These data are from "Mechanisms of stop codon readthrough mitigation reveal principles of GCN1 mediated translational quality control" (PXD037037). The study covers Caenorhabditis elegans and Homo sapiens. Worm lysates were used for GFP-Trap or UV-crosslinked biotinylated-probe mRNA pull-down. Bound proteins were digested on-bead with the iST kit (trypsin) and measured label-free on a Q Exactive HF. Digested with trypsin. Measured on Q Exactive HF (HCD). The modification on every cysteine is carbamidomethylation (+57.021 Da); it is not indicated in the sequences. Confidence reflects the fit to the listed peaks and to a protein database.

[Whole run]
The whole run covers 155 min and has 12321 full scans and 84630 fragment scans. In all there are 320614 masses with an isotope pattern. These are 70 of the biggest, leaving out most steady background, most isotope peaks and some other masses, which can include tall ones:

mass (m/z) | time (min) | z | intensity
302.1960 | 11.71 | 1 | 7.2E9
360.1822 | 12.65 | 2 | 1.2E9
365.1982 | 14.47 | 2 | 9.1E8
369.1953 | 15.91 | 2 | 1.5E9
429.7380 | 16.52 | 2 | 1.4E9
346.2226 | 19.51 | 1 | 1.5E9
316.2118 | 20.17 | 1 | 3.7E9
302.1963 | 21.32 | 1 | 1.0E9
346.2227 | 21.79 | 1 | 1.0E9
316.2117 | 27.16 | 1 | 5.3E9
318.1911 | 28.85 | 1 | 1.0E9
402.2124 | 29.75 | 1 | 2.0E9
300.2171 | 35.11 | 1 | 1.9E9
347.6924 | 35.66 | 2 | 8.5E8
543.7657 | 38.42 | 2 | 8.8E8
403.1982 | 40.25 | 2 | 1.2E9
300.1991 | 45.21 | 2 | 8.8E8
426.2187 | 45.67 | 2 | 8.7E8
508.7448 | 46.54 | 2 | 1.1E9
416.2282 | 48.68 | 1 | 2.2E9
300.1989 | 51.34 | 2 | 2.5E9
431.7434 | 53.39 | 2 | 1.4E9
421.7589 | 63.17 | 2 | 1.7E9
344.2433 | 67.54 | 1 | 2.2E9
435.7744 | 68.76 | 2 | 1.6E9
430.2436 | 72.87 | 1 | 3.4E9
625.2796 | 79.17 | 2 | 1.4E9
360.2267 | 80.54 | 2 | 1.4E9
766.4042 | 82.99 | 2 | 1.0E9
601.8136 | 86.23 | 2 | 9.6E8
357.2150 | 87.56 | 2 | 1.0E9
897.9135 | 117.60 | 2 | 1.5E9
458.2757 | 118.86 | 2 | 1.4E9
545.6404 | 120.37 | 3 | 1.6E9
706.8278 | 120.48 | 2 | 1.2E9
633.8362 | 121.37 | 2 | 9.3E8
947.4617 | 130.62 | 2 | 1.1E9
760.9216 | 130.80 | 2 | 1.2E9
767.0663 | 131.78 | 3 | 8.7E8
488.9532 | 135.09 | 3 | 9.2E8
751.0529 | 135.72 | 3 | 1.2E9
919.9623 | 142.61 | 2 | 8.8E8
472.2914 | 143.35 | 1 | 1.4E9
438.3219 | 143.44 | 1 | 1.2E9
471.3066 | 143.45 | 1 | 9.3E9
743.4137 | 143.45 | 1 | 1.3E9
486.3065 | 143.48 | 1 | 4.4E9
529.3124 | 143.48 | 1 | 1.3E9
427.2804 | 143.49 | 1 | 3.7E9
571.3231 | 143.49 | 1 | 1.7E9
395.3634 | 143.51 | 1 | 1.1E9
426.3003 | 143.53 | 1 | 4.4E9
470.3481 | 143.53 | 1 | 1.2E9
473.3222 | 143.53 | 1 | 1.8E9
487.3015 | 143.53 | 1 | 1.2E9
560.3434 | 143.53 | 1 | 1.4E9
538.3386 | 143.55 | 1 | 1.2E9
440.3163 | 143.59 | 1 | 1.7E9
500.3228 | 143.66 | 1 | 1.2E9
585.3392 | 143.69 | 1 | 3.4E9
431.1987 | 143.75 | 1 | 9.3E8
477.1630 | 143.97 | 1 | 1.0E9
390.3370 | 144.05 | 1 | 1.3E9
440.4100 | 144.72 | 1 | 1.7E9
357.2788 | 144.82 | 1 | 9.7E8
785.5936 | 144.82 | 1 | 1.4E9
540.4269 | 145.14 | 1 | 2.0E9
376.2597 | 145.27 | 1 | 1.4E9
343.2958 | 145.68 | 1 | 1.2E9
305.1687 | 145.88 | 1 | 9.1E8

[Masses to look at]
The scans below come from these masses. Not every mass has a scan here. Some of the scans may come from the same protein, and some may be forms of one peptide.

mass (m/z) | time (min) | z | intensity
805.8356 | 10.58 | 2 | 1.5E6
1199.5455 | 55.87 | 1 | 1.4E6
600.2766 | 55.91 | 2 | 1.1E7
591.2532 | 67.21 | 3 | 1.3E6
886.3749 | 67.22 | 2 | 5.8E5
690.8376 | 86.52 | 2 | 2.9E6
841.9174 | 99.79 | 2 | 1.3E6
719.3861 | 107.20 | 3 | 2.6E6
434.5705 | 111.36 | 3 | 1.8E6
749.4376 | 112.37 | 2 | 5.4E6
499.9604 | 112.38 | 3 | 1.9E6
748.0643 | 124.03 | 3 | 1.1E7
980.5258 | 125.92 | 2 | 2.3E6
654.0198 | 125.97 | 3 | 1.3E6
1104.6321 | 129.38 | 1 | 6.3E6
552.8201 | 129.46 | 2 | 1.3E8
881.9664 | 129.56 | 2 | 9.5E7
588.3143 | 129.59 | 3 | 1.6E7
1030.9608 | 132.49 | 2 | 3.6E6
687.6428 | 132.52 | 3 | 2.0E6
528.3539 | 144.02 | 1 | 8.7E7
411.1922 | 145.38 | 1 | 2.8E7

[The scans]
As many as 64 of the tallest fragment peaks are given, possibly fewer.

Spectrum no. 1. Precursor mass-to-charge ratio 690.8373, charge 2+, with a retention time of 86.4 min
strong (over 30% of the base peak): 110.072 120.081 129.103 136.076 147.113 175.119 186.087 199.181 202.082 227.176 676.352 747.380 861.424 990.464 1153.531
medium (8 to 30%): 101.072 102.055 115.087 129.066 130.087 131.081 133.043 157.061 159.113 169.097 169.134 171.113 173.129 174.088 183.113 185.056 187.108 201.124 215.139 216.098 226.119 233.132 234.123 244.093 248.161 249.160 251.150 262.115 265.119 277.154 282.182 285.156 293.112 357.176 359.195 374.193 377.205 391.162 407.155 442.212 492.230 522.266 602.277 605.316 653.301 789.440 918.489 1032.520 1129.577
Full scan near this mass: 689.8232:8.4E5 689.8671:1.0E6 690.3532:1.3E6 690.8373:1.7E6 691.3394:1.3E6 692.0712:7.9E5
Ion assignments: 102.055: imm E, 120.081: imm F, 129.103: y(1)-H2O, 130.087: y(1)-NH3, 147.113: y(1), 174.088: a(2), 185.056: b(2)-NH3, 202.082: b(2), 248.161: y(2), 357.176: internal-NEI, 359.195: y(3)-H2O, 377.205: y(3), 391.162: internal-FNE, 492.230: y(4), 605.316: y(5), 676.352: y(6), 789.440: y(7), 1032.520: y(9)
Match: SNFNEIALDETK (99%)

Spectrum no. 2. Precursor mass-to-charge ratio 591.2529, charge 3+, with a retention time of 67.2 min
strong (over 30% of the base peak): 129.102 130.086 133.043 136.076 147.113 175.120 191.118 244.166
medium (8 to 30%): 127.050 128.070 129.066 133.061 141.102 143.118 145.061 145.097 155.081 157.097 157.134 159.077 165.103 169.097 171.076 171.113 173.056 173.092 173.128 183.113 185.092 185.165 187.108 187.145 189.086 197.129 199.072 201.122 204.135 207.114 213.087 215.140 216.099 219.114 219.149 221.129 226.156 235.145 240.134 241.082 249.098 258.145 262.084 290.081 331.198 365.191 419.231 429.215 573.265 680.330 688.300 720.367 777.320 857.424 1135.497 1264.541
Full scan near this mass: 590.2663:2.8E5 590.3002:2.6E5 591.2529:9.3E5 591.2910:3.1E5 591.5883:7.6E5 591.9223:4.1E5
Ion assignments: 129.102: y(1)-H2O, 130.086: y(1)-NH3, 133.043: imm C(cam), 136.076: imm Y, 147.113: y(1), 157.097: y(3)-H2O++, 191.118: a(2), 219.114: b(2), 226.156: y(2)-H2O, 244.166: y(2), 331.198: y(3), 429.215: y(7)++, 688.300: y(11)-H2O++, 720.367: y(6), 777.320: y(12)++, 857.424: y(7), 1135.497: y(9), 1264.541: y(10)
Match: AFCEEDYHNQFSPK (99%)

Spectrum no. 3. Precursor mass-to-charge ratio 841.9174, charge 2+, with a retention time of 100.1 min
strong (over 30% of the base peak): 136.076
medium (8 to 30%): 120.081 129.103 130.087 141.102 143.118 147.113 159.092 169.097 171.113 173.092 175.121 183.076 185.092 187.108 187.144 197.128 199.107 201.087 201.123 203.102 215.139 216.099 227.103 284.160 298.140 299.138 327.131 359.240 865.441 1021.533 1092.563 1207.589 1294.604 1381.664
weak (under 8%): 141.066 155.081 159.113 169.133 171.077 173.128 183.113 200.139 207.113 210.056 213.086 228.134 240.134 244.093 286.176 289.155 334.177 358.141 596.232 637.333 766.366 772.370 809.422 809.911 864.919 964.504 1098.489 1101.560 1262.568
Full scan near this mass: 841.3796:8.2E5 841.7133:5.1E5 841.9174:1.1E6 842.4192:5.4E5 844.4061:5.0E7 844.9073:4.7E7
Ion assignments: 136.076: imm Y, 175.121: y(1), 185.092: b(2)-H2O, 203.102: b(2), 228.134: internal-AGV, 244.093: internal-DAG, 284.160: b(3)-H2O, 359.240: y(3), 637.333: y(5), 766.366: y(6), 865.441: y(7), 964.504: y(8), 1021.533: y(9), 1092.563: y(10), 1207.589: y(11), 1294.604: y(12), 1381.664: y(13)
Match: TTVSSDAGVVEYDLAR (99%)

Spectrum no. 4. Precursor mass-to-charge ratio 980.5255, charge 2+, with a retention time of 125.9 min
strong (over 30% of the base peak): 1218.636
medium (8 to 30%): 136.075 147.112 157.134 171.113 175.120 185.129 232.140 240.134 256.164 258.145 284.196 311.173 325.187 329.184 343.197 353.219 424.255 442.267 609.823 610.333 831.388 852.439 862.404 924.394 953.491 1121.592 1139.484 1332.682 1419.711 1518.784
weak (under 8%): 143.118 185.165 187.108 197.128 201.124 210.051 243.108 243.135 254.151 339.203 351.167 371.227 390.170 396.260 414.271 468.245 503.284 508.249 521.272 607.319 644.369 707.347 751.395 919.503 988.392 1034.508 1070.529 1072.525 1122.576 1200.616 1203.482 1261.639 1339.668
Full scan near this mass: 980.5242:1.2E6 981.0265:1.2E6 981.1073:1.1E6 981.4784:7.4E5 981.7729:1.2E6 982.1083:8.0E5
Ion assignments: 147.112: y(1), 157.134: a(2), 185.129: b(2), 187.108: internal-SV, 240.134: internal-ASV-H2O, 256.164: b(3), 258.145: internal-ASV, 325.187: b(4)-H2O, 343.197: b(4), 371.227: y(3)-NH3, 414.271: a(5), 424.255: b(5)-H2O, 442.267: b(5), 468.245: internal-PPATT, 503.284: y(4), 609.823: y(11)++, 751.395: y(6), 852.439: y(7), 919.503: b(10)-NH3, 953.491: y(8), 1121.592: y(10), 1200.616: y(11)-H2O, 1218.636: y(11), 1332.682: y(12), 1419.711: y(13), 1518.784: y(14)
Match: ALASVVSNPPATTTFDQLK (99%)

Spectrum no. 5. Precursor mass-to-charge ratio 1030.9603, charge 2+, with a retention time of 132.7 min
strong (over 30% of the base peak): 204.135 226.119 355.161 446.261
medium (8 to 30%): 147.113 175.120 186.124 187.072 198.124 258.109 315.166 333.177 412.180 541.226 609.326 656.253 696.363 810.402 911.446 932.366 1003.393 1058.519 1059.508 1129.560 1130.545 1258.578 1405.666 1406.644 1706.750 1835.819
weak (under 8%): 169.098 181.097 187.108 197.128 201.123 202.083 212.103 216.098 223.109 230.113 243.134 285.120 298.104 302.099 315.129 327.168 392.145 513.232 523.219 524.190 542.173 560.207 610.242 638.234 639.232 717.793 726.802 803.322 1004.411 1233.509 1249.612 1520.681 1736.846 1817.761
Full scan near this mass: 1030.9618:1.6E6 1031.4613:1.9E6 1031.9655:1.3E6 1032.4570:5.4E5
Ion assignments: 147.113: y(1), 186.124: y(2)-H2O, 187.072: internal-EG, 187.108: y(2)-NH3, 198.124: a(2), 202.083: internal-NS, 204.135: y(2), 216.098: internal-TN, 226.119: b(2), 230.113: internal-QE-CO, 243.134: internal-LE, 258.109: internal-QE, 302.099: internal-GED, 315.129: internal-QEG, 315.166: y(3)-H2O, 327.168: a(3), 333.177: y(3), 355.161: b(3), 392.145: internal-EDF, 412.180: b(4), 446.261: y(4), 513.232: a(5), 523.219: b(5)-H2O, 541.226: b(5), 609.326: y(5), 638.234: b(6)-H2O, 639.232: b(6)-NH3, 656.253: b(6), 696.363: y(6), 803.322: b(7), 810.402: y(7), 911.446: y(8), 932.366: b(8), 1003.393: b(9), 1058.519: y(9), 1129.560: y(10), 1233.509: b(11)-H2O, 1258.578: y(11), 1405.666: y(12), 1520.681: y(13), 1706.750: y(15), 1835.819: y(16)
Match: PQEGEDFEAFTNSYLEGK (99%)

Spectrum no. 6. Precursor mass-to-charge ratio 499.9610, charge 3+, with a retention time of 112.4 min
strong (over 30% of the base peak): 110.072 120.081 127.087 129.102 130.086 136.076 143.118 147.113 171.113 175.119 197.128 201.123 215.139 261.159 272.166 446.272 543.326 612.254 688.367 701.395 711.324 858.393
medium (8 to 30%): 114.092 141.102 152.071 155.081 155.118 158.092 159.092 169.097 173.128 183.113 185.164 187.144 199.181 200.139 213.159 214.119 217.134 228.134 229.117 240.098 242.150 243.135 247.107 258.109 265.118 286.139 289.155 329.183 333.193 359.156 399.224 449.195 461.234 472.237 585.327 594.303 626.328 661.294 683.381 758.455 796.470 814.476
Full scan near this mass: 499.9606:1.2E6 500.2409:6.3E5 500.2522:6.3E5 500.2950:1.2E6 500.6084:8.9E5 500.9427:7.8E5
Ion assignments: 158.092: y(1)-NH3, 175.119: y(1), 187.144: a(2), 197.128: b(2)-H2O, 215.139: b(2), 272.166: y(5)++, 359.156: internal-TEQ, 399.224: y(8)-NH3++, 446.272: y(4), 472.237: b(4), 543.326: y(5), 585.327: b(5), 683.381: y(7)-H2O, 701.395: y(7), 796.470: y(8)-H2O, 814.476: y(8)
Match: LTEQIVIGTPGITR (99%)

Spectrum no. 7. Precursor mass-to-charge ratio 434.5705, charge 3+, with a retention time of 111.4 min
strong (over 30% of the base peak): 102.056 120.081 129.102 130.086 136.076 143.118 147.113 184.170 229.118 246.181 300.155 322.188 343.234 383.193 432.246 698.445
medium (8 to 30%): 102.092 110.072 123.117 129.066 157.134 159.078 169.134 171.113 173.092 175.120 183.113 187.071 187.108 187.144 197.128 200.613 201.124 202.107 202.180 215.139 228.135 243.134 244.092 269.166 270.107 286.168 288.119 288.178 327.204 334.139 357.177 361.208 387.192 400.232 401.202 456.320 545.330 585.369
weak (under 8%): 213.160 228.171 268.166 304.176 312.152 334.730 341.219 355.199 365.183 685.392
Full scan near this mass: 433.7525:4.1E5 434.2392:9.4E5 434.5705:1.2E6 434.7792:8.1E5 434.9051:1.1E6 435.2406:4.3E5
Ion assignments: 102.056: imm E, 129.102: y(1)-H2O, 130.086: y(1)-NH3, 147.113: y(1), 201.124: a(2), 228.171: y(2)-H2O, 229.118: b(2), 246.181: y(2), 270.107: internal-DAT-H2O, 288.119: internal-DAT, 300.155: b(3), 357.177: internal-LNE, 361.208: y(3), 383.193: b(4)-H2O, 401.202: b(4), 432.246: y(4), 545.330: y(5)
Match: LDATLNELADVK (99%)

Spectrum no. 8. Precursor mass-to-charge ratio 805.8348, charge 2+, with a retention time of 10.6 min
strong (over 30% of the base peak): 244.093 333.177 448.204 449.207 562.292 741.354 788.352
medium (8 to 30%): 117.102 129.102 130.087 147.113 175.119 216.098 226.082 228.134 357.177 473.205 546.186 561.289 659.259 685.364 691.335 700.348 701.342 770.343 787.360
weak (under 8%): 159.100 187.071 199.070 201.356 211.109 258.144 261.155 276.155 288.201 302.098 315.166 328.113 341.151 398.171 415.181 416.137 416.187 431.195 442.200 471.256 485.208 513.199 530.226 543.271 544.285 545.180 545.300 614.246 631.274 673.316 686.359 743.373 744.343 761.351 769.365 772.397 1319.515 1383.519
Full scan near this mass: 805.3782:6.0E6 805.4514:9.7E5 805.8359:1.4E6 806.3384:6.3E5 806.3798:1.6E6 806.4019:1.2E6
Ion assignments: 129.102: y(1)-H2O, 130.087: y(1)-NH3, 147.113: y(1), 211.109: b(2)-NH3, 228.134: b(2), 261.155: y(2), 315.166: b(3), 1383.519: y(12)
Match: VQSGSEM[+15.9949]DQNEENK (90%)

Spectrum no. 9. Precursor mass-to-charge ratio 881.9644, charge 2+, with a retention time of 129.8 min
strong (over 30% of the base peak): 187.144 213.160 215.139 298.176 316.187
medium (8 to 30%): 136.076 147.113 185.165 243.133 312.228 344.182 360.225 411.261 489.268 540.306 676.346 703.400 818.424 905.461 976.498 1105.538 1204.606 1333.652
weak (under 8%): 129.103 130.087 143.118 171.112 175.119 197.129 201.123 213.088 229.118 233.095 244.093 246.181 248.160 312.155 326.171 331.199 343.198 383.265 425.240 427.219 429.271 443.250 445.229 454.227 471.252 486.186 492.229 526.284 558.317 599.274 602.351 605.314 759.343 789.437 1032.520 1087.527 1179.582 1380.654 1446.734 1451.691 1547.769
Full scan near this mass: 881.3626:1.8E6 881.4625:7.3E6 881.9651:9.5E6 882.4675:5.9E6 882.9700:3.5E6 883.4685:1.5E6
Relative to scan 1, this peptide measures about 382.25 Da heavier. The peaks in common include that scan's y(1), y(2), y(4), y(5), y(6), y(7) and y(9).
Ion assignments: 129.103: y(1)-H2O, 130.087: y(1)-NH3, 147.113: y(1), 185.165: a(2), 213.160: b(2), 248.160: y(2), 312.228: b(3), 383.265: b(4), 492.229: y(4), 605.314: y(5), 676.346: y(6), 789.437: y(7), 1032.520: y(9), 1179.582: y(10), 1380.654: y(12), 1451.691: y(13)
Match: VLVASNFNEIALDETK (99%)
Looks chimeric with: TITLEVEASDTIENVK (2+, m/z 881.46): 215.139: b(2), 246.181: y(2), 316.187: b(3), 360.225: y(3), 429.271: b(4), 489.268: y(4), 558.317: b(5), 602.351: y(5), 703.400: y(6), 818.424: y(7), 905.461: y(8), 976.498: y(9), 1105.538: y(10), 1204.606: y(11), 1333.652: y(12), 1446.734: y(13), 1547.769: y(14)

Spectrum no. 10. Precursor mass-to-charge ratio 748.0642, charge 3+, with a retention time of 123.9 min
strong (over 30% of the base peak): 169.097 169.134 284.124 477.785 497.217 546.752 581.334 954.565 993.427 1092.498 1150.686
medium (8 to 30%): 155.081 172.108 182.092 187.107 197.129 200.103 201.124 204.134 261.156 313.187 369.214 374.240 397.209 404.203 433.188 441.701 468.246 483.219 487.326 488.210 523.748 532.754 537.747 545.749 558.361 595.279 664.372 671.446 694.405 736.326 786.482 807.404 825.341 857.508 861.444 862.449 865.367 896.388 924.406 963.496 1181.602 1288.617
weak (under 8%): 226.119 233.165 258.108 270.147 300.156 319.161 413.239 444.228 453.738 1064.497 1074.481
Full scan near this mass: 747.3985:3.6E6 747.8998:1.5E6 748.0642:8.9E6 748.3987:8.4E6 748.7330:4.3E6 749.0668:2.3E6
Ion assignments: 169.097: b(2), 169.134: internal-VP-CO, 197.129: internal-VP, 258.108: internal-EQ, 261.156: y(2), 270.147: b(3), 284.124: internal-PAD, 300.156: internal-ADI, 374.240: y(3), 397.209: internal-PADI, 413.239: internal-DIAL, 433.188: b(8)++, 468.246: internal-PADIA, 477.785: y(9)++, 487.326: y(4), 488.210: b(9)-H2O++, 497.217: b(9)++, 537.747: b(10)-H2O++, 546.752: b(10)++, 558.361: y(5), 581.334: internal-PADIAL, 595.279: b(11)++, 671.446: y(6), 736.326: b(7), 857.508: y(8), 865.367: b(8), 954.565: y(9), 993.427: b(9), 1064.497: a(10), 1074.481: b(10)-H2O, 1092.498: b(10), 1150.686: y(11), 1288.617: b(12)
Match: PATEEAHEQVPVPADIALLNK (99%)

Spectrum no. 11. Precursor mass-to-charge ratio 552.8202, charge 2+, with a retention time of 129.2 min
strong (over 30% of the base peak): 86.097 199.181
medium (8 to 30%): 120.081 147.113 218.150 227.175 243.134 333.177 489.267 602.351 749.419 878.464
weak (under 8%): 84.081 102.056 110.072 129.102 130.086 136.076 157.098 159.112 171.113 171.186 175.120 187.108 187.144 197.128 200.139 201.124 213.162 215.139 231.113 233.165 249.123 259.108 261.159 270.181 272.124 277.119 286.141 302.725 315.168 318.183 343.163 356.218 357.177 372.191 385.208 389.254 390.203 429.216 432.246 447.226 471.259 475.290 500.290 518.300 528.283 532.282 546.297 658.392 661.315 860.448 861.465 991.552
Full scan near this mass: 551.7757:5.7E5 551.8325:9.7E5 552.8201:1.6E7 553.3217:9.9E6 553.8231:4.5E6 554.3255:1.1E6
Ion assignments: 84.081: imm K-NH3, 86.097: imm L/I, 102.056: imm E, 120.081: imm F, 129.102: y(1)-H2O, 130.086: y(1)-NH3, 147.113: y(1), 157.098: internal-GV, 171.113: internal-LG, 199.181: a(2), 200.139: y(2)-H2O, 201.124: y(2)-NH3, 215.139: internal-LE-CO, 218.150: y(2), 227.175: b(2), 233.165: internal-FL-CO, 243.134: internal-LE, 249.123: internal-EF-CO, 259.108: internal-EF-H2O, 261.159: internal-FL, 270.181: internal-LGV, 272.124: internal-GVD, 277.119: internal-EF, 286.141: internal-VDA, 315.168: y(3)-H2O, 318.183: internal-FLG, 333.177: y(3), 343.163: internal-GVDA, 356.218: b(3), 372.191: internal-LEF-H2O, 385.208: internal-LGVD, 390.203: internal-LEF, 432.246: y(4), 447.226: internal-EFLG, 471.259: y(5)-H2O, 489.267: y(5), 602.351: y(6), 749.419: y(7), 860.448: y(8)-H2O, 878.464: y(8), 991.552: y(9)
Match: ILEFLGVDAK (99%)

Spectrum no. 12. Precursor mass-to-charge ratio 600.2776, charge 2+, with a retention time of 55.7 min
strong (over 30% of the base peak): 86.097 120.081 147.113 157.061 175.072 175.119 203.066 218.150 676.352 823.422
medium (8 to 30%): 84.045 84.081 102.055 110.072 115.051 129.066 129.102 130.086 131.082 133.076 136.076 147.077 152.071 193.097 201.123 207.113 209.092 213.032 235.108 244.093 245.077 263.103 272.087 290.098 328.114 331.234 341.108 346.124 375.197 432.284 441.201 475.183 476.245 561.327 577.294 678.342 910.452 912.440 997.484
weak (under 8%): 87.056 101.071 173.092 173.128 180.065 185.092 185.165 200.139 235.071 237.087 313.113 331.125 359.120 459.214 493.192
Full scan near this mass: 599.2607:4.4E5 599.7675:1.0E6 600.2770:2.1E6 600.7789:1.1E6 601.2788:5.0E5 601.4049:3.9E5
Ion assignments: 84.045: imm E-H2O, 84.081: imm K-NH3, 86.097: imm L/I, 102.055: imm E, 120.081: imm F, 129.102: y(1)-H2O, 130.086: y(1)-NH3, 147.113: y(1), 175.072: a(2), 200.139: y(2)-H2O, 201.123: y(2)-NH3, 203.066: b(2), 207.113: internal-SF-CO, 218.150: y(2), 235.108: internal-SF, 245.077: internal-DE, 263.103: internal-FD, 272.087: b(3)-H2O, 290.098: b(3), 328.114: internal-DET-H2O, 331.234: y(3), 346.124: internal-DET, 359.120: b(4)-H2O, 432.284: y(4), 493.192: internal-FDET, 561.327: y(5), 676.352: y(6), 823.422: y(7), 910.452: y(8), 997.484: y(9)
Match: SDSSFDETIAK (99%)

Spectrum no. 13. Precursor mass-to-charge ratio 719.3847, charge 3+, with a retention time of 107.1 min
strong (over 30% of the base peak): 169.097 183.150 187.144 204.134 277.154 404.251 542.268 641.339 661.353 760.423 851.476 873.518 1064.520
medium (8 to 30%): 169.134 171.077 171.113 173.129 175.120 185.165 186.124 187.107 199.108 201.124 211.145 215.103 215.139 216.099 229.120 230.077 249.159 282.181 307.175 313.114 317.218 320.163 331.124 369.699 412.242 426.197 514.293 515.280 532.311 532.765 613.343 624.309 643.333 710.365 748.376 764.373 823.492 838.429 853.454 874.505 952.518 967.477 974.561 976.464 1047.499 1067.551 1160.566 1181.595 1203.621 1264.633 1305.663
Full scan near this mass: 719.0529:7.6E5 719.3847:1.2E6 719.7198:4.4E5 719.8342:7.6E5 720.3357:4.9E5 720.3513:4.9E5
Ion assignments: no ion series assigned
Match: no peptide assigned

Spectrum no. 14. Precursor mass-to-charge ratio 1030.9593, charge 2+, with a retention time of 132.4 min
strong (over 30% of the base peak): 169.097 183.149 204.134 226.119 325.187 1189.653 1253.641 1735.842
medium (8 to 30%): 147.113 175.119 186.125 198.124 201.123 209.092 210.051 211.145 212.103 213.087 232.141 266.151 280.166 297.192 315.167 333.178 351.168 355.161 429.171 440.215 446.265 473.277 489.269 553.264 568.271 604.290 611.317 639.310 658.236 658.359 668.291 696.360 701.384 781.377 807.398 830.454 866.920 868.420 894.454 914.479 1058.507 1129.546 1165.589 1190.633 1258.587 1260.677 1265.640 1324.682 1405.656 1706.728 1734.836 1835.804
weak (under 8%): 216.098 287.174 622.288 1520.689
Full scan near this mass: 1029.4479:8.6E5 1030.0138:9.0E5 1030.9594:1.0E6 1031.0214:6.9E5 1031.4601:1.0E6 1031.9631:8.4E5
The same precursor as scan 5 and at about the same time. Shared peaks include that scan's y(6), y(9), y(10), y(11), y(12), y(13), y(15) and y(16).
Ion assignments: 147.113: y(1), 186.125: y(2)-H2O, 198.124: a(2), 204.134: y(2), 209.092: b(2)-NH3, 226.119: b(2), 315.167: y(3)-H2O, 333.178: y(3), 355.161: b(3), 446.265: y(4), 696.360: y(6), 1058.507: y(9), 1129.546: y(10), 1258.587: y(11), 1405.656: y(12), 1520.689: y(13), 1706.728: y(15), 1835.804: y(16)
Match: PQEGEDFEAFTNSYLEGK (99%)

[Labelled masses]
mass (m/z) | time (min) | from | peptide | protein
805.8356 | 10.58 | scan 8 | VQSGSEM[+15.9949]DQNEENK | ddx-19
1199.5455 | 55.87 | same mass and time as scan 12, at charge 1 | SDSSFDETIAK | pdi-1
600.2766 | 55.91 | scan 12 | SDSSFDETIAK | pdi-1
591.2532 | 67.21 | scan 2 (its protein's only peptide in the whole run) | AFCEEDYHNQFSPK | pxl-1 (rests on one peptide)
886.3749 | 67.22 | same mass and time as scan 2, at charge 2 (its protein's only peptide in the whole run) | AFCEEDYHNQFSPK | pxl-1 (rests on one peptide)
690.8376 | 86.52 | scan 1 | SNFNEIALDETK | pdi-1
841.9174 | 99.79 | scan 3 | TTVSSDAGVVEYDLAR | maph-1.2
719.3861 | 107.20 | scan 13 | not assigned | -
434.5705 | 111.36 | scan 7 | LDATLNELADVK | pdi-1
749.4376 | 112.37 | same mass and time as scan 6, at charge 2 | LTEQIVIGTPGITR | ddx-19
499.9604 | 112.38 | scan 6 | LTEQIVIGTPGITR | ddx-19
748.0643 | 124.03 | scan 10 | PATEEAHEQVPVPADIALLNK | ddx-19
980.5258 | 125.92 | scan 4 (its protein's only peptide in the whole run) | ALASVVSNPPATTTFDQLK | abts-4 (rests on one peptide)
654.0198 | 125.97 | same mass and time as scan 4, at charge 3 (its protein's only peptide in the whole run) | ALASVVSNPPATTTFDQLK | abts-4 (rests on one peptide)
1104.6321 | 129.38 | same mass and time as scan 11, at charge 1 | ILEFLGVDAK | pdi-1
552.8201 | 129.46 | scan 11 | ILEFLGVDAK | pdi-1
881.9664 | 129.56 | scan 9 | VLVASNFNEIALDETK | pdi-1
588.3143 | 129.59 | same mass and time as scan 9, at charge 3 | VLVASNFNEIALDETK | pdi-1
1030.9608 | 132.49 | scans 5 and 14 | PQEGEDFEAFTNSYLEGK | pdi-1
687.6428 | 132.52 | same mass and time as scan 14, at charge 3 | PQEGEDFEAFTNSYLEGK | pdi-1
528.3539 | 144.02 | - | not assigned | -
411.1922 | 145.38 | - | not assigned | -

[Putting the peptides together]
- Scans 1, 5, 7, 9, 11, 12 and 14: 6 peptides of Protein disulfide-isomerase 1 (pdi-1, Q17967). These scans cover residues 264-274, 301-310, 329-346, 367-382 and 421-432 of its 485 residues.
- Scans 6, 8 and 10: 3 peptides of RNA helicase (ddx-19, Q22308). These scans cover residues 26-39, 569-589 and 737-750 of its 1022 residues.